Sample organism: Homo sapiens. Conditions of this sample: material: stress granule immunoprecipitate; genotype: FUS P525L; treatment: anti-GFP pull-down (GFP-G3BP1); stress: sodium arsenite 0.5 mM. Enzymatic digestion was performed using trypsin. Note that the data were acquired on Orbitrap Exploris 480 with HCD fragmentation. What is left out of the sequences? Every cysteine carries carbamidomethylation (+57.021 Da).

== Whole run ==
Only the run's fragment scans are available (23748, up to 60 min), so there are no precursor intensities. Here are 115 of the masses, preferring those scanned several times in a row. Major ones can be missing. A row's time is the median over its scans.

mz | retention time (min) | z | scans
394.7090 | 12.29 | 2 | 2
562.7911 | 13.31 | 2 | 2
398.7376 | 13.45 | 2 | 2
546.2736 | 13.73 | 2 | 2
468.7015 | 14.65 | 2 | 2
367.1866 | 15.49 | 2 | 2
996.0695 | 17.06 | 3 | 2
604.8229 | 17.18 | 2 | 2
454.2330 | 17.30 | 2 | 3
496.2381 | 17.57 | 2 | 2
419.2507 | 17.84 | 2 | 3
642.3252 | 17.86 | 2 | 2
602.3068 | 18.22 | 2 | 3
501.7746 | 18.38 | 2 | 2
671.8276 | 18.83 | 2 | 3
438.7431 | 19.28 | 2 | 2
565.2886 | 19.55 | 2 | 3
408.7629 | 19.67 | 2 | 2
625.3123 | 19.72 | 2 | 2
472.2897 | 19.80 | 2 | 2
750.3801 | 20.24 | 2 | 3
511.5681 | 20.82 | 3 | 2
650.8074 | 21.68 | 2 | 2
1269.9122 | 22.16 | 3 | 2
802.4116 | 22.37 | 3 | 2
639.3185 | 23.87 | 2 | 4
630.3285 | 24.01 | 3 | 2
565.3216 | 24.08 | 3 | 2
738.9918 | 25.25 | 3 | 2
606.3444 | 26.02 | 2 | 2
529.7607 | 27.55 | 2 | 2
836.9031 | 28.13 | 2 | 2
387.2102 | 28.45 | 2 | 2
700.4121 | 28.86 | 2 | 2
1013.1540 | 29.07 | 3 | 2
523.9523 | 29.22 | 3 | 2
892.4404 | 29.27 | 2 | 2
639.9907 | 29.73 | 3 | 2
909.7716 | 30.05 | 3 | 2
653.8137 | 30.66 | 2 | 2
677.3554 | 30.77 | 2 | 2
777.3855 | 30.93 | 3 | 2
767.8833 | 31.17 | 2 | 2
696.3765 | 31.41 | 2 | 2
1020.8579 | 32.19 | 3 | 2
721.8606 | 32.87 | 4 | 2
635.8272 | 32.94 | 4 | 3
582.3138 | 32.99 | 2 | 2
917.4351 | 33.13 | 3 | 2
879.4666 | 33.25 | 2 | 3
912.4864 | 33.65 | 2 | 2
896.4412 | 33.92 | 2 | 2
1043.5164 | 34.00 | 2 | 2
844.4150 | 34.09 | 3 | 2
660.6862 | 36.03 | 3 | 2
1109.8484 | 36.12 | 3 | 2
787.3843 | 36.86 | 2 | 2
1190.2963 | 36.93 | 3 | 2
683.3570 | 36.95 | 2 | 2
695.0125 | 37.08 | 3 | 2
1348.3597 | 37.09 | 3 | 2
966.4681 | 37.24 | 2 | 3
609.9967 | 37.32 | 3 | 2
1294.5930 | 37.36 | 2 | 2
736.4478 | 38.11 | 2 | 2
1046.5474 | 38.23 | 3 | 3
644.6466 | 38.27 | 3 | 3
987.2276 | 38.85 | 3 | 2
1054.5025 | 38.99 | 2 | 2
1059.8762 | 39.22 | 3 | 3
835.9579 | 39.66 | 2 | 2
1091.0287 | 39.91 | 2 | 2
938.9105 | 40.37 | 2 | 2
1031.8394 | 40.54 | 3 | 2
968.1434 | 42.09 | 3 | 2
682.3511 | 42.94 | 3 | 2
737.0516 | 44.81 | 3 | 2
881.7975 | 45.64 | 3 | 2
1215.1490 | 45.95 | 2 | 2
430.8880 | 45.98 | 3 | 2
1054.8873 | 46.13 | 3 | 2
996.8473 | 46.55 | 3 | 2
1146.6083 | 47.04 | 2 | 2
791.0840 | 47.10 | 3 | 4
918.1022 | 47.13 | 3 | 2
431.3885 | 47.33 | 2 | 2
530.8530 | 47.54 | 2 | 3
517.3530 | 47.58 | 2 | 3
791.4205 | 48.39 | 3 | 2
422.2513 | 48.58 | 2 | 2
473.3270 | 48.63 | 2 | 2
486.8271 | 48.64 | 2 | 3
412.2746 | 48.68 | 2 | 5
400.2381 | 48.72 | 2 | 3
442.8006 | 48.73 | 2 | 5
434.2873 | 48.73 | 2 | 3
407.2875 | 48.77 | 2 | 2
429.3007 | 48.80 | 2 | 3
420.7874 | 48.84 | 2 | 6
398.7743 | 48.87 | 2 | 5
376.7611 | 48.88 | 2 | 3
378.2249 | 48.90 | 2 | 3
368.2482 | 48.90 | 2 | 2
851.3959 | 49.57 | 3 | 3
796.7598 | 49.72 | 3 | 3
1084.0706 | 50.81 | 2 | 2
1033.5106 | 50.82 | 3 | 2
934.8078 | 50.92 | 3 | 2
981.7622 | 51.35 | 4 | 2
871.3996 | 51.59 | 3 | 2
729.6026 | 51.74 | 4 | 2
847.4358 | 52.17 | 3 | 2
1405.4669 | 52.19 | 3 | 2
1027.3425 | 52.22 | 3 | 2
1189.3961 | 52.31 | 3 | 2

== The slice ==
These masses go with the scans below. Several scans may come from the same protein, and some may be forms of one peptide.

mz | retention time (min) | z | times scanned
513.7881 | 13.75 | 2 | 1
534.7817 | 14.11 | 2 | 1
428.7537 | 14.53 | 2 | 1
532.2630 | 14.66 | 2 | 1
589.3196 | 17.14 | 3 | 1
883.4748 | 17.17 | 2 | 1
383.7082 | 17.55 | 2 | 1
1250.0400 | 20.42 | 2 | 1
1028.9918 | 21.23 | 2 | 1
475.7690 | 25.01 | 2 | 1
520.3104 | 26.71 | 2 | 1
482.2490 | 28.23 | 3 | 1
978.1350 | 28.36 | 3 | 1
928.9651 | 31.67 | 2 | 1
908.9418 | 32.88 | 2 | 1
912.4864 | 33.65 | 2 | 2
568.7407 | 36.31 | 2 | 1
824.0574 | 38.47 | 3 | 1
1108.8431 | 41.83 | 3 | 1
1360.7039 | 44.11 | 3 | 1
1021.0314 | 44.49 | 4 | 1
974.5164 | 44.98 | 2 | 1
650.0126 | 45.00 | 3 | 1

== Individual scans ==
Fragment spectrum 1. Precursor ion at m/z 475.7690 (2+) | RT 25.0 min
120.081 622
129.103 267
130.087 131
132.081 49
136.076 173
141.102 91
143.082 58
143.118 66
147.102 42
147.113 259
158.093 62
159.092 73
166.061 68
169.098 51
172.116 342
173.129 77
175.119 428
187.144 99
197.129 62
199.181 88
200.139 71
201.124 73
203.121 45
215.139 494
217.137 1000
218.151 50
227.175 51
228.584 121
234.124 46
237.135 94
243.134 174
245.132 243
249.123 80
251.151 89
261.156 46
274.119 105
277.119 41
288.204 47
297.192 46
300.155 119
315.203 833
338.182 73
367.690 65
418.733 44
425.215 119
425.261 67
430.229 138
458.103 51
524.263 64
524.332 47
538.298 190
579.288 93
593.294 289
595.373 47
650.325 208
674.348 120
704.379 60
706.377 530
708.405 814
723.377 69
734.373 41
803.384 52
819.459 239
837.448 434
Explained peaks:
- y1+ +R, 175.119
- y2+ +Y, 338.182
- y3+ +S, 425.215
- y4+ +I, 538.298
- y6+ +GL, 708.405
- y7+ +E, 837.448
- b2+ +IE, 243.134
- b3+ +G, 300.155
- y1-NH3+, 158.093
- a2+, 215.139
- Imm-Y, 136.076
Proposed peptides:
* IEGLISYR | firm, 99%
Source protein: Proton-coupled zinc antiporter SLC30A5 (SLC30A5, Q8TAD4)

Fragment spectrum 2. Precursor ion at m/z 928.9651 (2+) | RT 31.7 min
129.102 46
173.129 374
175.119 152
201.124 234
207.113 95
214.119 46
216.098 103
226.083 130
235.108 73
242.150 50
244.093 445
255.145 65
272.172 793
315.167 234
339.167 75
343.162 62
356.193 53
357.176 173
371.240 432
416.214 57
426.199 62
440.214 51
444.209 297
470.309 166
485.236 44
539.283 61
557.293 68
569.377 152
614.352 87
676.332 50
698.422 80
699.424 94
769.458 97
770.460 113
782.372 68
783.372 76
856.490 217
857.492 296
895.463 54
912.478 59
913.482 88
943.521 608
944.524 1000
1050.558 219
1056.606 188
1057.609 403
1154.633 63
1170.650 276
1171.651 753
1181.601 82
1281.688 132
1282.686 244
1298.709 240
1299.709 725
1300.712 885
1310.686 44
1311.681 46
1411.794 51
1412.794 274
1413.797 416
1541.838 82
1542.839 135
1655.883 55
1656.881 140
Explained peaks:
- y5+, 614.352
- y9+, 1050.558
- y10+ +M, 1181.601
- b2+ +SF, 235.108
- b6+, 676.332
- y1-H2O+, 129.102
- b14-NH3++, 783.372
- a2+, 207.113
Proposed peptides:
* SFLDNVMPHTTPELQK | good, 90%
Source protein: Trinucleotide repeat-containing gene 6A protein (TNRC6A, Q8NDV7)
Looks chimeric with: TVNELQNLSSAEVVVPR, 2+, precursor 928.00. Ions: y1+ 175.119, b2+ 201.124, y2+ 272.172, b3+ 315.167, y3+ 371.240, b4+ 444.209, y4+ 470.309, b5+ 557.293, y5+ 569.377, y6+ 698.422, y7+ 769.458, y8+ 856.490, b8+ 912.478, y9+ 943.521, y10+ 1056.606, y11+ 1170.650, y12+ 1298.709, y13+ 1411.794

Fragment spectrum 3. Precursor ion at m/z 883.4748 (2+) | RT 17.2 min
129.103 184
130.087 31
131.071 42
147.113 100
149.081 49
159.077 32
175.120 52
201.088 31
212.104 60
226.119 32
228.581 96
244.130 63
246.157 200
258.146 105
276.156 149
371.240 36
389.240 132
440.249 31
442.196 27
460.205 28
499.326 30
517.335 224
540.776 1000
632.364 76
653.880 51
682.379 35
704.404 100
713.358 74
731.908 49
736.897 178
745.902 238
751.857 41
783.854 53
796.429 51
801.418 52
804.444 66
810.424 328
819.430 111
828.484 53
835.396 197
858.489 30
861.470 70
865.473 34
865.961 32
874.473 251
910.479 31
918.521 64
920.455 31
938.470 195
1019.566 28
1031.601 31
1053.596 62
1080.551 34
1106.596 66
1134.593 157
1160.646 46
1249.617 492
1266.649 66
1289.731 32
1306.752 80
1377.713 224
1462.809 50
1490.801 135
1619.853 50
Explained peaks:
- y1+ +K, 147.113
- y2+ +E, 276.156
- y3+ +L, 389.240
- y4+ +K, 517.335
- y5+ +D, 632.364
- y7+ +PV, 828.484
- y9+ +PQ, 1053.596
- y11+ +PR, 1306.752
- y11++, 653.880
- y12++ +T, 704.404
- y14++ +AE, 804.444
- b2+ +AS, 159.077
- b5+ +AET, 460.205
- b7+ +PR, 713.358
- b9+ +PQ, 938.470
- b11+ +PV, 1134.593
- b12+ +D, 1249.617
- b13+ +K, 1377.713
- b14+ +L, 1490.801
- b14++, 745.902
- b15+ +E, 1619.853
- y1-H2O+, 129.103
- y1-NH3+, 130.087
- y2-H2O+, 258.146
- y4-H2O+, 499.326
- y11-NH3+, 1289.731
- b3-H2O+, 212.104
- b5-H2O+, 442.196
- b9-H2O+, 920.455
- b14-H2O++, 736.897
- b15-H2O++, 801.418
- a9+, 910.479
- a11+, 1106.596
- a14+, 1462.809
- p-H2O++, 874.473
- AE internal, 201.088
- PQ internal, 226.119
- DK internal, 244.130
- PVDK internal, 440.249
- PVDKLE internal, 682.379
Proposed peptides:
* ASAETPRPQPVDKLEK | firm, 99%
Source protein: RING finger protein 214 (RNF214, Q8ND24)

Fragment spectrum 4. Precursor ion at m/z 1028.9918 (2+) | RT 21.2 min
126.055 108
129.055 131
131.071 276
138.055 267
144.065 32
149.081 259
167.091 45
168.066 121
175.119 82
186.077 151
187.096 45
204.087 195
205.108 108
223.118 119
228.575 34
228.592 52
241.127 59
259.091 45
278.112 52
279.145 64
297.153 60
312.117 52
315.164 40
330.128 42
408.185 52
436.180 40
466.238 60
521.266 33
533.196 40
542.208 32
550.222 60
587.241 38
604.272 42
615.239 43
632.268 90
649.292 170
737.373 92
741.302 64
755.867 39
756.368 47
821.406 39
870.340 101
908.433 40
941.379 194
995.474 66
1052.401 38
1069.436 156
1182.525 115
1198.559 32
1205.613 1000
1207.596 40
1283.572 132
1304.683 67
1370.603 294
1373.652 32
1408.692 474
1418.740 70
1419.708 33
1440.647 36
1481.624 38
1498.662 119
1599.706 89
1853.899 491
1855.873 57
Explained peaks:
- y1+ +R, 175.119
- y5+, 521.266
- y8+ +TAQ, 821.406
- y9+ +S, 908.433
- y10+ +S, 995.474
- y12+ +PL, 1205.613
- y13+ +V, 1304.683
- y14+ +N, 1418.740
- b4+, 436.180
- b5+ +N, 550.222
- b6+ +V, 649.292
- b5-NH3+, 533.196
- b6-NH3+, 632.268
- a4+, 408.185
- HexNAc fragment oxonium, 138.055
- HexNAc fragment oxonium, 144.065
- HexNAc-2H2O oxonium, 168.066
- HexNAc-H2O oxonium, 186.077
- HexNAc oxonium, 204.087
- Y0+, 1853.899
- NY internal, 278.112
Proposed peptides:
* ASNYNVPLSSTAQSTSAR + O-linked sugar of composition HexNAc1 (+203.079 Da) (site open) | good, 90%
Source protein: Trinucleotide repeat-containing gene 6A protein (TNRC6A, Q8NDV7)

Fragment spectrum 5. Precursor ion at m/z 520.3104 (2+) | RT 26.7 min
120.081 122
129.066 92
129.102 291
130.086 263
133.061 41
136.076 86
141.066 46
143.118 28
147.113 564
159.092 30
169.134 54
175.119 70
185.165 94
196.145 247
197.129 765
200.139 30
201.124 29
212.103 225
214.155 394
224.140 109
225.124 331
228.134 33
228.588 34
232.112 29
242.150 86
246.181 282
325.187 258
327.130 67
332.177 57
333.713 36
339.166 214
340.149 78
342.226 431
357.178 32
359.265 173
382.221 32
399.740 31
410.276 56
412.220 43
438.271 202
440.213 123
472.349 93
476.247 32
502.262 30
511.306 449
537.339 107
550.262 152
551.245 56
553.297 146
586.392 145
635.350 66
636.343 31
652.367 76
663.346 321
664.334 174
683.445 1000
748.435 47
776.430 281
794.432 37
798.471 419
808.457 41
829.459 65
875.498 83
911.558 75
Explained peaks:
- y1+ +K, 147.113
- y2+ +V, 246.181
- y3+ +L, 359.265
- y4+ +L, 472.349
- y5+ +N, 586.392
- y6+ +P, 683.445
- y6++, 342.226
- y7+ +D, 798.471
- y7++, 399.740
- y8+ +L, 911.558
- b2+ +QL, 242.150
- b3+ +D, 357.178
- y1-H2O+, 129.102
- y1-NH3+, 130.086
- y6-NH3++, 333.713
- b2-H2O+, 224.140
- b2-NH3+, 225.124
- b3-H2O+, 339.166
- b3-NH3+, 340.149
- b5-H2O+, 550.262
- b5-NH3+, 551.245
- b6-H2O+, 663.346
- b6-NH3+, 664.334
- b7-H2O+, 776.430
- b8-H2O+, 875.498
- a2+, 214.155
- p-H2O++, 511.306
- NL-CO internal, 200.139
- PN internal, 212.103
- NL internal, 228.134
- PNL internal, 325.187
- DPN internal, 327.130
- PNLL internal, 438.271
- LDPN internal, 440.213
- PNLLV internal, 537.339
Proposed peptides:
* QLDPNLLVK | firm, 99%
Source protein: Trinucleotide repeat-containing gene 6A protein (TNRC6A, Q8NDV7)

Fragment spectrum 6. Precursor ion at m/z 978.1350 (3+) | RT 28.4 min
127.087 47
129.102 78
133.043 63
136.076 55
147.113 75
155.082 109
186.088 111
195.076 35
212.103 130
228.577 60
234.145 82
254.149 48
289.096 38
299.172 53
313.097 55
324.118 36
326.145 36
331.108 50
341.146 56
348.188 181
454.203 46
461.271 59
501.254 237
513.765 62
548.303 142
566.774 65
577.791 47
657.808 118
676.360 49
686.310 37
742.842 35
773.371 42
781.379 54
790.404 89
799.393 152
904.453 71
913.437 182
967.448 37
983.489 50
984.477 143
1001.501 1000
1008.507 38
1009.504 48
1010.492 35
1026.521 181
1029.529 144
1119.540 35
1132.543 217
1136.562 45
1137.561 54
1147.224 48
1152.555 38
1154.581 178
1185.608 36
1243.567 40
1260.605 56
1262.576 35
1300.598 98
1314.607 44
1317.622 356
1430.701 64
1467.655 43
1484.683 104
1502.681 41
Explained peaks:
- y1+ +K, 147.113
- y2+ +S, 234.145
- y3+ +N, 348.188
- y4+ +I, 461.271
- y5+ +S, 548.303
- y6+ +Q, 676.360
- y7+ +N, 790.404
- y8+ +N, 904.453
- y9+ +P, 1001.501
- y9++, 501.254
- y10+ +M, 1132.543
- y10++, 566.774
- y11+ +Q, 1260.605
- y12+ +G, 1317.622
- y13+ +I, 1430.701
- y18++, 1010.492
- y21++ +GIN, 1152.555
- b2+ +GP, 155.082
- b3+ +V, 254.149
- b9+, 686.310
- b10+ +I, 799.393
- b11+ +N, 913.437
- b12+ +I, 1026.521
- b13+ +Q, 1154.581
- b14+ +C, 1314.607
- b16+ +ST, 1502.681
- y1-H2O+, 129.102
- y7-NH3+, 773.371
- y9-H2O+, 983.489
- y9-NH3+, 984.477
- y11-NH3+, 1243.567
- y12-NH3+, 1300.598
- b10-H2O+, 781.379
- b12-H2O+, 1008.507
- b12-NH3+, 1009.504
- b13-H2O+, 1136.562
- b13-NH3+, 1137.561
- b16-H2O+, 1484.683
- a2+, 127.087
- GQ internal, 186.088
- PN internal, 212.103
- QC internal, 289.096
- IGQ internal, 299.172
- PNN internal, 326.145
- PNNQ internal, 454.203
- Imm-C(cam), 133.043
Proposed peptides:
* GPVGSGSSGINIQCSTIGQMPNNQSINSK | firm, 99%
Source protein: Trinucleotide repeat-containing gene 6A protein (TNRC6A, Q8NDV7)

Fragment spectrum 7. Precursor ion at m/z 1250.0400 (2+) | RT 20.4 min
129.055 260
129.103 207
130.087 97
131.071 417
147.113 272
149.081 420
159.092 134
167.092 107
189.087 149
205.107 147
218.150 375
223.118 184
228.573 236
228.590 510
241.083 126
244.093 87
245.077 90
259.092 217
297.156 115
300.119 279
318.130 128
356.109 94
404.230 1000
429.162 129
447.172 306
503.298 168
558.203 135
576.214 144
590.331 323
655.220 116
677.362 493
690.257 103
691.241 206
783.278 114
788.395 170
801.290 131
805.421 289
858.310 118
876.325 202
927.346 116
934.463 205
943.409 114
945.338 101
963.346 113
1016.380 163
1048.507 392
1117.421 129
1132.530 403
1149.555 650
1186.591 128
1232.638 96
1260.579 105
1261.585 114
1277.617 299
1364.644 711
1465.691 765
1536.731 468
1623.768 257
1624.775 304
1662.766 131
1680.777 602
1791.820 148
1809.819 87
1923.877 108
Explained peaks:
- y1+ +K, 147.113
- y2+ +A, 218.150
- y3+ +W, 404.230
- y4+ +V, 503.298
- y5+ +S, 590.331
- y6+ +S, 677.362
- y7+ +Q, 805.421
- y8+ +E, 934.463
- y9+ +N, 1048.507
- y10+ +T, 1149.555
- y11+ +Q, 1277.617
- y12+ +S, 1364.644
- y13+ +T, 1465.691
- y14+ +A, 1536.731
- y15+ +S, 1623.768
- y16+ +G, 1680.777
- y18+ +DQ, 1923.877
- b2+ +ST, 189.087
- b3+ +E, 318.130
- b4+ +E, 447.172
- b5+ +E, 576.214
- b6+ +D, 691.241
- b8+ +QG, 876.325
- b9+ +S, 963.346
- y1-H2O+, 129.103
- y1-NH3+, 130.087
- y7-NH3+, 788.395
- y10-NH3+, 1132.530
- y11-NH3+, 1260.579
- y16-H2O+, 1662.766
- y17-NH3+, 1791.820
- b3-H2O+, 300.119
- b4-H2O+, 429.162
- b5-H2O+, 558.203
- b7-H2O+, 801.290
- b8-H2O+, 858.310
- b9-H2O+, 945.338
- b10-H2O+, 1016.380
- b11-H2O+, 1117.421
- EE-H2O internal, 241.083
- DQ internal, 244.093
- ED internal, 245.077
- EE internal, 259.092
- Imm-W, 159.092
- y11-NH3+ M+1, 1261.585
- y15+ M+1, 1624.775
Proposed peptides:
* STEEEDQGSATSQTNEQSSVWAK | firm, 99%
Source protein: Trinucleotide repeat-containing gene 6A protein (TNRC6A, Q8NDV7)

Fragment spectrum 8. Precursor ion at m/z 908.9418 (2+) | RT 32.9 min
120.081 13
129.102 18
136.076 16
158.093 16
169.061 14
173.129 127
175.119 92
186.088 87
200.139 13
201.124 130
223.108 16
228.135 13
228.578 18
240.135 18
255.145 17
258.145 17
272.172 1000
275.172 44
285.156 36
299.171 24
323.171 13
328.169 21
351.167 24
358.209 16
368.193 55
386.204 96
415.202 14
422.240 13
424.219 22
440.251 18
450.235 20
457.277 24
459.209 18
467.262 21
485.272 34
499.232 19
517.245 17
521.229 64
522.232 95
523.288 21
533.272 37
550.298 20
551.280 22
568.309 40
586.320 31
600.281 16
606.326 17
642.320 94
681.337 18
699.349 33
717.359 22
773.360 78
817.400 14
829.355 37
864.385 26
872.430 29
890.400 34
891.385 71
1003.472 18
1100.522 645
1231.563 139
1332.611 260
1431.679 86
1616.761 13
Explained peaks:
- y1+ +R, 175.119
- y2+ +P, 272.172
- y6+, 642.320
- y7+ +M, 773.360
- y8+ +V, 872.430
- y9+ +M, 1003.472
- y10+ +P, 1100.522
- y11+ +M, 1231.563
- y12+ +T, 1332.611
- y13+ +V, 1431.679
- y15+ +GQ, 1616.761
- b2+ +SI, 201.124
- b3+ +G, 258.145
- b4+ +Q, 386.204
- b5+ +V, 485.272
- b6+ +T, 586.320
- b7+ +M, 717.359
- y1-NH3+, 158.093
- y2-NH3+, 255.145
- b3-H2O+, 240.135
- b4-H2O+, 368.193
- b5-H2O+, 467.262
- b6-H2O+, 568.309
- b7-H2O+, 699.349
- a2+, 173.129
- a4+, 358.209
- a5+, 457.277
- GQ internal, 186.088
- QV-CO internal, 200.139
- QV internal, 228.135
- GQV internal, 285.156
- IGQ internal, 299.171
- PMV internal, 328.169
- VMPS internal, 415.202
- MPMV internal, 459.209
Proposed peptides:
* SIGQVTMPMVMPSADPR | firm, 99%
Source protein: RING finger protein 214 (RNF214, Q8ND24)

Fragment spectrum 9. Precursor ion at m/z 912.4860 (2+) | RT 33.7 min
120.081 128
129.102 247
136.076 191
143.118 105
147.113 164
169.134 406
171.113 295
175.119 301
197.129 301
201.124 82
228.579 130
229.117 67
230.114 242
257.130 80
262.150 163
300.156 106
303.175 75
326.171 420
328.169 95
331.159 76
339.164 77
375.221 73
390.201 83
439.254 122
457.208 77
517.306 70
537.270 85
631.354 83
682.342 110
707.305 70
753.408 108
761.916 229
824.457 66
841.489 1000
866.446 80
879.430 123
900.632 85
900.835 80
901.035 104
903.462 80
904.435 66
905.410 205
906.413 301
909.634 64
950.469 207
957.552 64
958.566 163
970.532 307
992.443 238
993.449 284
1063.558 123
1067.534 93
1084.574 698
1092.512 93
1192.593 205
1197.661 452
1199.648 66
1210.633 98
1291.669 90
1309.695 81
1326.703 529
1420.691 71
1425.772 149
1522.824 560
Explained peaks:
- y1+ +R, 175.119
- y2+ +Q, 303.175
- y4+ +TL, 517.306
- y5+ +N, 631.354
- y7+ +PL, 841.489
- y8+ +E, 970.532
- y9+ +N, 1084.574
- y10+ +L, 1197.661
- y11+ +E, 1326.703
- y12+ +V, 1425.772
- y13+ +P, 1522.824
- y13++, 761.916
- b2+ +VA, 171.113
- y7-NH3+, 824.457
- y13-NH3++, 753.408
- a2+, 143.118
- PV-CO internal, 169.134
- PV internal, 197.129
- VE-CO internal, 201.124
- VE internal, 229.117
- PVE internal, 326.171
- MPV internal, 328.169
- PVEL internal, 439.254
- PVELNE internal, 682.342
Proposed peptides:
* VAMPVELNEPLNTLQR | firm, 99%
Source protein: Oxysterol-binding protein-related protein 3 (OSBPL3, Q9H4L5)
Looks chimeric with: LYQEVEIASVDAFQGR, 2+, precursor 912.96. Ions: y8+ 879.430, y9+ 950.469, y10+ 1063.558, y11+ 1192.593, y12+ 1291.669

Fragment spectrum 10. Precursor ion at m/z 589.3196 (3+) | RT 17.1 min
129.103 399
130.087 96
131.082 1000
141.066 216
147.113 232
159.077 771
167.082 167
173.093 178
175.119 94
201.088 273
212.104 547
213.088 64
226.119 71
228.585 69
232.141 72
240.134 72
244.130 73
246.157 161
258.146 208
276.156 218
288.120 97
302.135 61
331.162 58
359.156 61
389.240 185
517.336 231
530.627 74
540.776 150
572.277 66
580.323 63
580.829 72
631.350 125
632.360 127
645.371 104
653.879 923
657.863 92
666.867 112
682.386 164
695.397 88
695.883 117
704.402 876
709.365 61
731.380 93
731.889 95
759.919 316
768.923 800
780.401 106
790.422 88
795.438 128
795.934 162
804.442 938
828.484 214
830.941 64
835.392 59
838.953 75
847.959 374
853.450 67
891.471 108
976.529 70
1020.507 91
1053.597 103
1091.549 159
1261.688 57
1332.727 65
The same neutral mass as scan 3, at another charge and at about the same time. Shared peaks include scan 3's y3+, y4+, y5+, y7+, y9+, y11++, y12++ and y14++.
Explained peaks:
- y1+ +K, 147.113
- y2+ +E, 276.156
- y3+ +L, 389.240
- y4+ +K, 517.336
- y5+ +D, 632.360
- y7+ +PV, 828.484
- y9+ +PQ, 1053.597
- y11++ +PR, 653.879
- y12++ +T, 704.402
- y13++ +E, 768.923
- y14++ +A, 804.442
- y15++ +S, 847.959
- b2+ +AS, 159.077
- b4+ +AE, 359.156
- y1-H2O+, 129.103
- y1-NH3+, 130.087
- y2-H2O+, 258.146
- y11-NH3++, 645.371
- y12-H2O++, 695.397
- y12-NH3++, 695.883
- y13-H2O++, 759.919
- y14-H2O++, 795.438
- y14-NH3++, 795.934
- y15-H2O++, 838.953
- b2-H2O+, 141.066
- b3-H2O+, 212.104
- a2+, 131.082
- a4+, 331.162
- AE-CO internal, 173.093
- AE internal, 201.088
- PQ internal, 226.119
- DK internal, 244.130
- SAE internal, 288.120
- AET internal, 302.135
Proposed peptides:
* ASAETPRPQPVDKLEK | firm, 99%
Source protein: RING finger protein 214 (RNF214, Q8ND24)

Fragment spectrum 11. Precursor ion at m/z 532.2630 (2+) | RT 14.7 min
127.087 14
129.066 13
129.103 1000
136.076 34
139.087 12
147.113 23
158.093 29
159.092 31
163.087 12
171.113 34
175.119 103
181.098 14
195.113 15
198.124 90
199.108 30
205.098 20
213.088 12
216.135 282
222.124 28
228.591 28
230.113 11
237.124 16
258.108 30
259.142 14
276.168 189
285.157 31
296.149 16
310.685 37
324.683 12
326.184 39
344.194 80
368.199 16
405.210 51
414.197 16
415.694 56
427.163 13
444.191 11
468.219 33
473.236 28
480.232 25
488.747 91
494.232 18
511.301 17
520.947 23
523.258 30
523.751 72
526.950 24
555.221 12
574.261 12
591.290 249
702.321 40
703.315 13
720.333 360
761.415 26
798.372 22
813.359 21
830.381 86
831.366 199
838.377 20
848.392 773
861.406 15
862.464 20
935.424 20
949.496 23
Explained peaks:
- y1+ +R, 175.119
- y2+ +T, 276.168
- y3+ +E, 405.210
- y4+ +W, 591.290
- y4++, 296.149
- y5+ +E, 720.333
- y6+ +Q, 848.392
- y7++ +K, 488.747
- b2+ +SK, 216.135
- b3+ +Q, 344.194
- b4+ +E, 473.236
- b4++, 237.124
- y1-NH3+, 158.093
- y2-NH3+, 259.142
- y4-NH3+, 574.261
- y5-H2O+, 702.321
- y6-H2O+, 830.381
- y6-NH3+, 831.366
- y6-H2O++, 415.694
- y7-NH3++, 480.232
- b2-H2O+, 198.124
- b2-NH3+, 199.108
- b3-H2O+, 326.184
- p-H2O++, 523.258
- p-NH3++, 523.751
- QE-CO internal, 230.113
- QE internal, 258.108
- QEW internal, 444.191
- Imm-W, 159.092
Proposed peptides:
* SKQEWETR | firm, 99%
Source protein: RING finger protein 214 (RNF214, Q8ND24)

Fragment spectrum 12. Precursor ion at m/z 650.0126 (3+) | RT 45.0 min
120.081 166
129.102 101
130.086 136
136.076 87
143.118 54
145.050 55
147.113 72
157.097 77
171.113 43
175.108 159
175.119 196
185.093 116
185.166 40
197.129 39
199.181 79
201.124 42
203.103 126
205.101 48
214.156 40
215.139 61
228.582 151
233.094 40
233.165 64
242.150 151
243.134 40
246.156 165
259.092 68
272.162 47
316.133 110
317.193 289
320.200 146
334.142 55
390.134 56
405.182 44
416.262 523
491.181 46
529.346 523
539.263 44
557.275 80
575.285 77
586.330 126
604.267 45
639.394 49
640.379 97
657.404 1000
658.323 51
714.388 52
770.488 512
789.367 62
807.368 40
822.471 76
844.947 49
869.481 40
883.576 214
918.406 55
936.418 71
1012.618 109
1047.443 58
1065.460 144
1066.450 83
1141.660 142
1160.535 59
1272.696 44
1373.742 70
Explained peaks:
- y1+ +R, 175.119
- y2+ +A, 246.156
- y3+ +A, 317.193
- y4+ +V, 416.262
- y5+ +L, 529.346
- y6+ +Q, 657.404
- y7+ +I, 770.488
- y8+ +L, 883.576
- y9+ +E, 1012.618
- y10+ +E, 1141.660
- y11+ +M, 1272.696
- y12+ +T, 1373.742
- b2+ +TT, 203.103
- b3+ +M, 334.142
- b4+ +A, 405.182
- b6+ +GL, 575.285
- b8+ +TM, 807.368
- b9+ +E, 936.418
- b10+ +E, 1065.460
- y6-NH3+, 640.379
- b2-H2O+, 185.093
- b3-H2O+, 316.133
- b6-H2O+, 557.275
- b7-H2O+, 658.323
- b8-H2O+, 789.367
- b9-H2O+, 918.406
- b10-H2O+, 1047.443
- b11-H2O+, 1160.535
- a2+, 175.108
- GL-CO internal, 143.118
- GL internal, 171.113
- LT-H2O internal, 197.129
- TM-CO internal, 205.101
- IQ-CO internal, 214.156
- LT internal, 215.139
- TM internal, 233.094
- IQ internal, 242.150
- EL internal, 243.134
- EE internal, 259.092
- GLT internal, 272.162
- MEE internal, 390.134
- TMEE internal, 491.181
Proposed peptides:
* TTMAGLTMEELIQLVAAR | firm, 99%
Source protein: RING finger protein 214 (RNF214, Q8ND24)

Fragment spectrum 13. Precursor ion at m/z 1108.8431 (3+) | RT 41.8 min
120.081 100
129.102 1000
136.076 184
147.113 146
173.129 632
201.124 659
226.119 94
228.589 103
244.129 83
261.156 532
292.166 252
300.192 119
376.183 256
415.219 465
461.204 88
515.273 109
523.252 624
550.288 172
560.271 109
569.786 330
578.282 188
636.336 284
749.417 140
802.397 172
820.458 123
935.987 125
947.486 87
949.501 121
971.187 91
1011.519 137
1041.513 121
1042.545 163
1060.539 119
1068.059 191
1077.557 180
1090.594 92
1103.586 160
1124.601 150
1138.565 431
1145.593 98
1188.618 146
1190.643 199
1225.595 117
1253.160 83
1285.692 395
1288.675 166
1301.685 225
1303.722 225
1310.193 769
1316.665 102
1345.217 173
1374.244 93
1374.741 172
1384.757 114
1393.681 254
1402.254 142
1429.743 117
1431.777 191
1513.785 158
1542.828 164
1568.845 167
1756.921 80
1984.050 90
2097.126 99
Explained peaks:
- y4+, 515.273
- y10+, 1041.513
- y11+ +P, 1138.565
- y11++, 569.786
- y12+ +S, 1225.595
- y14+ +PA, 1393.681
- b7+, 802.397
- Imm-F, 120.081
- Imm-Y, 136.076
Proposed peptides:
* LEESPFVPYDFMNSSTSPASPPGSIGDGWPR | tentative, 60%
* something else | tentative, 40%
Source protein: Trinucleotide repeat-containing gene 6A protein (TNRC6A, Q8NDV7), if the peptide is right

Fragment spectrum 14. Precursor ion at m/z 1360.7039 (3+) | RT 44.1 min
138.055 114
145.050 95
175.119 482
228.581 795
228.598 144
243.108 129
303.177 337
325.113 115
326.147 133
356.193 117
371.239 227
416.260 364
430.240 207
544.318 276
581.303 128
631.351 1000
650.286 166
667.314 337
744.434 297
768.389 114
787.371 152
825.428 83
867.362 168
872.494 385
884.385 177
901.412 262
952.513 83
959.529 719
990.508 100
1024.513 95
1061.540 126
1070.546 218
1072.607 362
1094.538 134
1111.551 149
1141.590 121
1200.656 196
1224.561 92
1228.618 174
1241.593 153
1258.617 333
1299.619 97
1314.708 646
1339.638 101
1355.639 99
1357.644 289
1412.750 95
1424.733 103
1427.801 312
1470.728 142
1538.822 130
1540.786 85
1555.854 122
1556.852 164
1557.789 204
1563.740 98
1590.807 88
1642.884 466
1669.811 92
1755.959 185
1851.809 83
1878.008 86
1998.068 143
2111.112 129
Explained peaks:
- y1+ +R, 175.119
- y2+ +Q, 303.177
- y3+ +L, 416.260
- y4+ +Q, 544.318
- y5+ +S, 631.351
- y6+ +I, 744.434
- y7+ +Q, 872.494
- y8+ +S, 959.529
- y9+ +L, 1072.607
- y10+ +Q, 1200.656
- y11+ +N, 1314.708
- y12+ +L, 1427.801
- y13+ +Q, 1555.854
- y14+ +S, 1642.884
- y15+ +L, 1755.959
- y17+ +NQ, 1998.068
- b8+, 787.371
- b9+ +N, 901.412
- b11+ +PL, 1111.551
- b12+ +F, 1258.617
- y13-NH3+, 1538.822
- b9-NH3+, 884.385
- b12-NH3+, 1241.593
- NQ internal, 243.108
- PNN internal, 326.147
- QQV internal, 356.193
- y13+ M+1, 1556.852
Proposed peptides:
* YAPNNGGLNPLFGPQQVAMLNQLSQLNQLSQISQLQR | firm, 99%
Source protein: Trinucleotide repeat-containing gene 6A protein (TNRC6A, Q8NDV7)

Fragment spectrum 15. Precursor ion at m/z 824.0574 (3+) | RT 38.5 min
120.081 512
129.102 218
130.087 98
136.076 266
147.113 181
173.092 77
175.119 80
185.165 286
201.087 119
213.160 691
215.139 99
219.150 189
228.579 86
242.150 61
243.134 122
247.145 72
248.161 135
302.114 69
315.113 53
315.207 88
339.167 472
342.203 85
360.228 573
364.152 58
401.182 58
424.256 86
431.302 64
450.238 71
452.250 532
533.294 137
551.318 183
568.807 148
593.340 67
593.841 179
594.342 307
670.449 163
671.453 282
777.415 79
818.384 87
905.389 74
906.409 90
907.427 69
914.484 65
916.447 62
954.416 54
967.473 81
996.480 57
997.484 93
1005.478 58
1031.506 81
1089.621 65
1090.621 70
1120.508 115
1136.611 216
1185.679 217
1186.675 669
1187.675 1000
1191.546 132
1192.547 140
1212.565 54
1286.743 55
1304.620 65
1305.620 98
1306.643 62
Explained peaks:
- y1+ +K, 147.113
- y2+ +T, 248.161
- y4+ +AM, 450.238
- y7+ +DVL, 777.415
- y8+ +H, 914.484
- y12+, 1306.643
- y17++, 916.447
- b2+ +EA, 201.087
- b3+ +Y, 364.152
- b17++, 954.416
- y1-H2O+, 129.102
- y1-NH3+, 130.087
- y17-H2O++, 907.427
- a2+, 173.092
- p-NH3+++, 818.384
- Imm-F, 120.081
- Imm-Y, 136.076
Proposed peptides:
* EAYFQHMSGLSTGFHDVLAMTK | good, 90%
Source protein: Proton-coupled zinc antiporter SLC30A5 (SLC30A5, Q8TAD4)

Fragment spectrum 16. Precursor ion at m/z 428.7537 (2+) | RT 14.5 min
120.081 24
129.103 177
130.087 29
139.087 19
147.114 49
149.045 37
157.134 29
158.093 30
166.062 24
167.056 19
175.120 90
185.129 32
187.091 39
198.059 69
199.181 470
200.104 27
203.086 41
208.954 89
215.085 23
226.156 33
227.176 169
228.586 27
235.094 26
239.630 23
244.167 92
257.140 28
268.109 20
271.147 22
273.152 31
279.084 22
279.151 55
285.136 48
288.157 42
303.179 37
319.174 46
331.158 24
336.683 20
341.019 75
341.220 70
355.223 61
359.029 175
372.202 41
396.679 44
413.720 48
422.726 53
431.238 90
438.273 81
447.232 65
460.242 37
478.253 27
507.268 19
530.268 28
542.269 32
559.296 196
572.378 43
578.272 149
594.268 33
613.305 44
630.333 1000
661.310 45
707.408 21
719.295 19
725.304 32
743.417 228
Explained peaks:
- y1+ +R, 175.120
- y2+ +Q, 303.179
- y3+ +Q, 431.238
- y4+ +Q, 559.296
- y5+ +A, 630.333
- y6+ +L, 743.417
- b2+ +LL, 227.176
- y1-NH3+, 158.093
- y4-NH3+, 542.269
- y5-NH3+, 613.305
- a2+, 199.181
- LA-CO internal, 157.134
- LA internal, 185.129
- AQ internal, 200.104
Proposed peptides:
* LLAQQQR | firm, 99%
Source protein: Trinucleotide repeat-containing gene 6A protein (TNRC6A, Q8NDV7)
Looks chimeric with: MM(ox)MQSGR, 2+, precursor 428.68. Ions: b2+ 279.084, y3+ 319.174, y4+ 447.232, y5+ 578.272, y6+ 725.304

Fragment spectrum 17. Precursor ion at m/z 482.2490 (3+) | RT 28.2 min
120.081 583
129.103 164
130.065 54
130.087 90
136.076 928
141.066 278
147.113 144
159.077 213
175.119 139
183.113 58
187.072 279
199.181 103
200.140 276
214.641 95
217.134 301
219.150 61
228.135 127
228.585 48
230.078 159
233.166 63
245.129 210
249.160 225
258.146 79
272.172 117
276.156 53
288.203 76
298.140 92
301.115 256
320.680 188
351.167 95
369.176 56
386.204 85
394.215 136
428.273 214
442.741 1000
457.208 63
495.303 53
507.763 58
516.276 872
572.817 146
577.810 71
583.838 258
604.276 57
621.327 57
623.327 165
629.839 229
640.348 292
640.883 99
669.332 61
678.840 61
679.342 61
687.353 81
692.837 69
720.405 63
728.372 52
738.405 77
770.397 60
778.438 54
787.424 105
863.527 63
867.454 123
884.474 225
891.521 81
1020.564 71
Explained peaks:
- y1+ +R, 175.119
- y2+ +P, 272.172
- y3+ +R, 428.273
- y3++, 214.641
- y5+ +PD, 640.348
- y5++, 320.680
- y6+ +F, 787.424
- y6++, 394.215
- y7+ +P, 884.474
- y7++, 442.741
- y8++ +F, 516.276
- y9++ +I, 572.817
- y10++ +N, 629.839
- y11++ +D, 687.353
- b2+ +AD, 187.072
- b3+ +N, 301.115
- y5-NH3+, 623.327
- y6-NH3+, 770.397
- y7-NH3+, 867.454
- y8-NH3++, 507.763
- y10-NH3++, 621.327
- y11-NH3++, 678.840
- a2+, 159.077
- NI-CO internal, 200.140
- FP-CO internal, 217.134
- NI internal, 228.135
- DN internal, 230.078
- FP internal, 245.129
- PFPD internal, 457.208
- Imm-F, 120.081
- y11-NH3++ M+1, 679.342
Proposed peptides:
* ADNIFPFPDRPR | firm, 99%
Source protein: Cytoplasmic polyadenylation element-binding protein 4 (CPEB4, Q17RY0)

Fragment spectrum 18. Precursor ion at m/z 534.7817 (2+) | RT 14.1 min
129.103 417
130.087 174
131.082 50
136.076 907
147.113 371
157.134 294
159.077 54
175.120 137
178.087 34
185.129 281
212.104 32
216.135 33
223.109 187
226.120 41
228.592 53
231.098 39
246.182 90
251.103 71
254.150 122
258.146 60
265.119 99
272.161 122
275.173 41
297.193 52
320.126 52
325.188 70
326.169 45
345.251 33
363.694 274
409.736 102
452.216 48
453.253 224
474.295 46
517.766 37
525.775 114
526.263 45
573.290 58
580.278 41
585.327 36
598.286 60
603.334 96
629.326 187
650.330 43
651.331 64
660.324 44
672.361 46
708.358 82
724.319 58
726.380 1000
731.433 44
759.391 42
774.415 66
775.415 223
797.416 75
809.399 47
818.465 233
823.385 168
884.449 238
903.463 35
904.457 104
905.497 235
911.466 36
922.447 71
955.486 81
Explained peaks:
- y1+ +K, 147.113
- y2+ +V, 246.182
- y3+ +V, 345.251
- y4+ +E, 474.295
- y5+ +E, 603.334
- y6+ +K, 731.433
- y7+ +S, 818.465
- y7++, 409.736
- y8+ +S, 905.497
- y8++, 453.253
- b2+ +YS, 251.103
- b6+, 724.319
- b7+ +V, 823.385
- b8+ +V, 922.447
- y1-H2O+, 129.103
- y1-NH3+, 130.087
- y5-H2O+, 585.327
- b3-H2O+, 320.126
- a2+, 223.109
- p-H2O++, 525.775
- SK internal, 216.135
- KE internal, 258.146
- Imm-Y, 136.076
Proposed peptides:
* YSSKEEVVK | firm, 99%
Source protein: Trinucleotide repeat-containing gene 6A protein (TNRC6A, Q8NDV7)

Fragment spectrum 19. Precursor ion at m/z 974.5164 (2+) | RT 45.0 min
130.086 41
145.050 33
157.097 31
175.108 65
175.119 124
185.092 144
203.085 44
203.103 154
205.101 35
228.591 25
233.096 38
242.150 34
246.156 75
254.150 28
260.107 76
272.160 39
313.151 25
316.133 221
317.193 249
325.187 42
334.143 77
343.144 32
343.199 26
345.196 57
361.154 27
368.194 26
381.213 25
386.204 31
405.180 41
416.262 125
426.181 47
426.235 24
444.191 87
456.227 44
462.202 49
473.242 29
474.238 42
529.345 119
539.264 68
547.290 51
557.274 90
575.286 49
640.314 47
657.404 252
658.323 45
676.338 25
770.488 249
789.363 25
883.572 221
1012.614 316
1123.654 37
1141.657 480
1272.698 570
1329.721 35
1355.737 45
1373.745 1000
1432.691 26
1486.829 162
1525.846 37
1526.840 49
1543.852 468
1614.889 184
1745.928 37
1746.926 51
Same neutral mass as scan 12, in a different charge state and at about the same time. The peaks in common include scan 12's y5+, y6+, y7+, y8+, y9+, y10+, y11+ and y12+.
Explained peaks:
- y1+ +R, 175.119
- y2+ +A, 246.156
- y3+ +A, 317.193
- y4+ +V, 416.262
- y5+ +L, 529.345
- y6+ +Q, 657.404
- y7+ +I, 770.488
- y8+ +L, 883.572
- y9+ +E, 1012.614
- y10+ +E, 1141.657
- y11+ +M, 1272.698
- y12+ +T, 1373.745
- y13+ +L, 1486.829
- y14+ +G, 1543.852
- y15+ +A, 1614.889
- y16+ +M, 1745.928
- b2+ +TT, 203.103
- b3+ +M, 334.143
- b4+ +A, 405.180
- b5+ +G, 462.202
- b6+ +L, 575.286
- b7+ +T, 676.338
- y10-H2O+, 1123.654
- y12-H2O+, 1355.737
- y14-H2O+, 1525.846
- b2-H2O+, 185.092
- b3-H2O+, 316.133
- b5-H2O+, 444.191
- b6-H2O+, 557.274
- b7-H2O+, 658.323
- b8-H2O+, 789.363
- a2+, 175.108
- a6+, 547.290
- MA internal, 203.085
- TM-CO internal, 205.101
- TM internal, 233.096
- IQ internal, 242.150
- GLT-H2O internal, 254.150
- MAG internal, 260.107
- GLT internal, 272.160
- AGLT internal, 343.199
- TMAG internal, 361.154
- y14-H2O+ M+1, 1526.840
- y16+ M+1, 1746.926
Proposed peptides:
* TTMAGLTMEELIQLVAAR | firm, 99%
Source protein: RING finger protein 214 (RNF214, Q8ND24)

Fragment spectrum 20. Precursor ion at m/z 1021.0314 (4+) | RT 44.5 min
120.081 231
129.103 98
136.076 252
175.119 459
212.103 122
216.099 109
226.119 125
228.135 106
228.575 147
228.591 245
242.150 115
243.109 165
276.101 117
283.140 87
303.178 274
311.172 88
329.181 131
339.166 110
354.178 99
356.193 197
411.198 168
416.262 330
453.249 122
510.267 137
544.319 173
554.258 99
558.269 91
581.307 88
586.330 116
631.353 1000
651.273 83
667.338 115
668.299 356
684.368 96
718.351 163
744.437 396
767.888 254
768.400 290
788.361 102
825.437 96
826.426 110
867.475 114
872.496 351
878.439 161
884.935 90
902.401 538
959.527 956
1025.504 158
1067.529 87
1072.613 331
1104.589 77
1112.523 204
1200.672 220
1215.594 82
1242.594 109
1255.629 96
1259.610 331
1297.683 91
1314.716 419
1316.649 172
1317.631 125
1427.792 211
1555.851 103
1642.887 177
Compared with scan 14, this peptide measures about 1.01 Da heavier. Recurring here: that scan's y7+, y8+, y9+, y10+, y11+, y12+, y13+ and y14+. Moved by the same mass: that scan's b8+ to 788.361, b9+ to 902.401, b12+ to 1259.610.
Explained peaks:
- y1+ +R, 175.119
- y2+ +Q, 303.178
- y3+ +L, 416.262
- y4+ +Q, 544.319
- y5+ +S, 631.353
- y6+ +I, 744.437
- y7+ +Q, 872.496
- y8+ +S, 959.527
- y9+ +L, 1072.613
- y10+ +Q, 1200.672
- y11+ +N, 1314.716
- y12+ +L, 1427.792
- y13+ +Q, 1555.851
- y14+ +S, 1642.887
- b8+, 788.361
- b9+ +N, 902.401
- b12+ +PLF, 1259.610
- y11-NH3+, 1297.683
- PN internal, 212.103
- SQ internal, 216.099
- PQ internal, 226.119
- LN internal, 228.135
- QL internal, 242.150
- NQ internal, 243.109
- APN internal, 283.140
- QLS-H2O internal, 311.172
- QLS internal, 329.181
- PQQ internal, 354.178
- QQV internal, 356.193
- GPQQ internal, 411.198
- PQQV internal, 453.249
- PNN(deam)GGL internal, 554.258
- Imm-F, 120.081
- Imm-Y, 136.076
Proposed peptides:
* YAPNN(deam)GGLNPLFGPQQVAMLNQLSQLNQLSQISQLQR | fair, 80%
* YAPN(deam)NGGLNPLFGPQQVAMLNQLSQLNQLSQISQLQR | speculative, 15%
The doubt is over which residue is modified.
Source protein: Trinucleotide repeat-containing gene 6A protein (TNRC6A, Q8NDV7)

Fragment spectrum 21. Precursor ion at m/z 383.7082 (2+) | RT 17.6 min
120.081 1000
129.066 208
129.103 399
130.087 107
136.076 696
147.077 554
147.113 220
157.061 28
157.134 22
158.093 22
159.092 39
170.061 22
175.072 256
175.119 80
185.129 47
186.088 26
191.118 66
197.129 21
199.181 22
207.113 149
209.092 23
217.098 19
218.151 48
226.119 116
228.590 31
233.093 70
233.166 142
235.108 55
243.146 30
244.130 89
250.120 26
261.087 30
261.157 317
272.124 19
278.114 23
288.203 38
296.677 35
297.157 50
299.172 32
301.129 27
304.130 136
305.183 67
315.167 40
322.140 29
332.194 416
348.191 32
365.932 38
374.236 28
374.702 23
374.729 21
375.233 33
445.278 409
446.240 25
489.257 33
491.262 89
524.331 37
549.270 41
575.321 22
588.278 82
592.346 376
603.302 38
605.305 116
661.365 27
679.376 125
Explained peaks:
- y1+ +K, 147.113
- y2+ +N, 261.157
- y3+ +A, 332.194
- y4+ +L, 445.278
- y5+ +F, 592.346
- y5++, 296.677
- y6+ +S, 679.376
- b2+ +SS, 175.072
- b3+ +F, 322.140
- y1-H2O+, 129.103
- y1-NH3+, 130.087
- y2-H2O+, 243.146
- y2-NH3+, 244.130
- y3-NH3+, 315.167
- y5-NH3+, 575.321
- y6-H2O+, 661.365
- b2-H2O+, 157.061
- b3-H2O+, 304.130
- a2+, 147.077
- p-H2O++, 374.702
- LA-CO internal, 157.134
- AN-CO internal, 158.093
- LA internal, 185.129
- AN internal, 186.088
- SF-CO internal, 207.113
- SF-H2O internal, 217.098
- SF internal, 235.108
- LAN internal, 299.172
- SFL internal, 348.191
- FLAN internal, 446.240
- Imm-F, 120.081
Proposed peptides:
* SSFLANK | good, 90%
Source protein: Kinesin-like protein KIF14 (KIF14, Q15058)

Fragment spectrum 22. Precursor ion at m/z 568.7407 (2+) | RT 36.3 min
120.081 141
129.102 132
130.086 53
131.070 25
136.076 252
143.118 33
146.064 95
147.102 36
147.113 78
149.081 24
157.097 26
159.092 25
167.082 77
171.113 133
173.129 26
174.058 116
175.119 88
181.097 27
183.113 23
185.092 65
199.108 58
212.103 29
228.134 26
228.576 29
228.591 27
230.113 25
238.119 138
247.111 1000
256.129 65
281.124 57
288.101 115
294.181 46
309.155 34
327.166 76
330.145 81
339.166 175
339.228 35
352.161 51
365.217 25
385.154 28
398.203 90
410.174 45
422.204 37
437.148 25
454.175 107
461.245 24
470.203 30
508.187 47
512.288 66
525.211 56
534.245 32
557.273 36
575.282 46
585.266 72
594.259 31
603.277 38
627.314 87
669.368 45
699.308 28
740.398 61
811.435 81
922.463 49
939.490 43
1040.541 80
Explained peaks: no ion series assigned
Proposed peptides: no peptide assigned

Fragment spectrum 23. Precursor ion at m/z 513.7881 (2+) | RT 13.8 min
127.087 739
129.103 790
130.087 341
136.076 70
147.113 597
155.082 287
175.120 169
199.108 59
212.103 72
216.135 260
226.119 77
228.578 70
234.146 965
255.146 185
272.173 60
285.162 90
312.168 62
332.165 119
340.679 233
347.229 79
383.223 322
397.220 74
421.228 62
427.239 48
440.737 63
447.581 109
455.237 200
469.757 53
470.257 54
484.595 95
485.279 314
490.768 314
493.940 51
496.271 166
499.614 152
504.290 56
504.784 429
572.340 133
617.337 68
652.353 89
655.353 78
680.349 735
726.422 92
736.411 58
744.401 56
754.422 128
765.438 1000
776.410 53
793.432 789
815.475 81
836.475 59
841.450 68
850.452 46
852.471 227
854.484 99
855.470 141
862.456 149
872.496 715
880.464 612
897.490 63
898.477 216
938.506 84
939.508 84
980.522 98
Explained peaks:
- y1+ +K, 147.113
- y2+ +S, 234.146
- y3+ +I, 347.229
- y5+ +PQ, 572.340
- y7+ +SR, 815.475
- y8+ +G, 872.496
- y9++ +P, 485.279
- b2+ +GP, 155.082
- b3+ +G, 212.103
- b5+ +SR, 455.237
- b7+ +PQ, 680.349
- b7++, 340.679
- b8+ +I, 793.432
- b8++, 397.220
- b9+ +S, 880.464
- b9++, 440.737
- y1-H2O+, 129.103
- y1-NH3+, 130.087
- y2-H2O+, 216.135
- y8-H2O+, 854.484
- y8-NH3+, 855.470
- b7-NH3++, 332.165
- b8-NH3+, 776.410
- b9-H2O+, 862.456
- a2+, 127.087
- a5+, 427.239
- a7+, 652.353
- a8+, 765.438
- a9+, 852.471
- p-H2O++, 504.784
- PQ internal, 226.119
Proposed peptides:
* GPGSRPQISK | firm, 99%
Source protein: Trinucleotide repeat-containing gene 6A protein (TNRC6A, Q8NDV7)

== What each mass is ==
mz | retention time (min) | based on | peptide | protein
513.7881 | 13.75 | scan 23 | GPGSRPQISK | TNRC6A
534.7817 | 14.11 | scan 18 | YSSKEEVVK | TNRC6A
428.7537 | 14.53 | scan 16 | LLAQQQR | TNRC6A
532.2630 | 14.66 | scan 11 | SKQEWETR | RNF214
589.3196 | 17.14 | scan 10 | ASAETPRPQPVDKLEK | RNF214
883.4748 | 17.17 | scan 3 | ASAETPRPQPVDKLEK | RNF214
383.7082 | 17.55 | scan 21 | SSFLANK | KIF14
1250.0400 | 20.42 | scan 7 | STEEEDQGSATSQTNEQSSVWAK | TNRC6A
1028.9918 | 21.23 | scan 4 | ASNYNVPLSSTAQSTSAR with O-linked sugar of composition HexNAc1 (+203.079 Da) (unlocalised) | TNRC6A
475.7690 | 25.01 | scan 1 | IEGLISYR | SLC30A5
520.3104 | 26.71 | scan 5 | QLDPNLLVK | TNRC6A
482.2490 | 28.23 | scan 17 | ADNIFPFPDRPR | CPEB4
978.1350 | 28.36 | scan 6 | GPVGSGSSGINIQCSTIGQMPNNQSINSK | TNRC6A
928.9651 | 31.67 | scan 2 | SFLDNVMPHTTPELQK | TNRC6A
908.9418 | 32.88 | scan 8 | SIGQVTMPMVMPSADPR | RNF214
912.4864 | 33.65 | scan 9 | VAMPVELNEPLNTLQR | OSBPL3
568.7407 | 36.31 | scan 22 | no label | -
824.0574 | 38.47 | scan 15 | EAYFQHMSGLSTGFHDVLAMTK | SLC30A5
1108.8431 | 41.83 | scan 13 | LEESPFVPYDFMNSSTSPASPPGSIGDGWPR (uncertain) | TNRC6A, if the peptide is right
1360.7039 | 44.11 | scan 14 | YAPNNGGLNPLFGPQQVAMLNQLSQLNQLSQISQLQR | TNRC6A
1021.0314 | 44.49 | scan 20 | YAPNN(deam)GGLNPLFGPQQVAMLNQLSQLNQLSQISQLQR (site uncertain) | TNRC6A
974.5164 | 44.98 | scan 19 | TTMAGLTMEELIQLVAAR | RNF214
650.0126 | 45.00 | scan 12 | TTMAGLTMEELIQLVAAR | RNF214

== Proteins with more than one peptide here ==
- Scans 1 and 15: 2 peptides of Proton-coupled zinc antiporter SLC30A5 (SLC30A5, Q8TAD4). These scans cover residues 670-677 and 729-750 of its 765 residues.
- Scans 2, 4, 5, 6, 7, 14, 16, 18, 20 and 23: 9 peptides of Trinucleotide repeat-containing gene 6A protein (TNRC6A, Q8NDV7). These scans cover residues 382-410, 643-665, 1258-1267, 1382-1425, 1459-1467, 1485-1500, 1678-1695 and 1823-1831 of its 1962 residues. Scan 13 may belong here too.
- Scans 3, 8, 10, 11, 12 and 19: 4 peptides of RING finger protein 214 (RNF214, Q8ND24). These scans cover residues 393-400, 466-482, 542-557 and 586-603 of its 703 residues.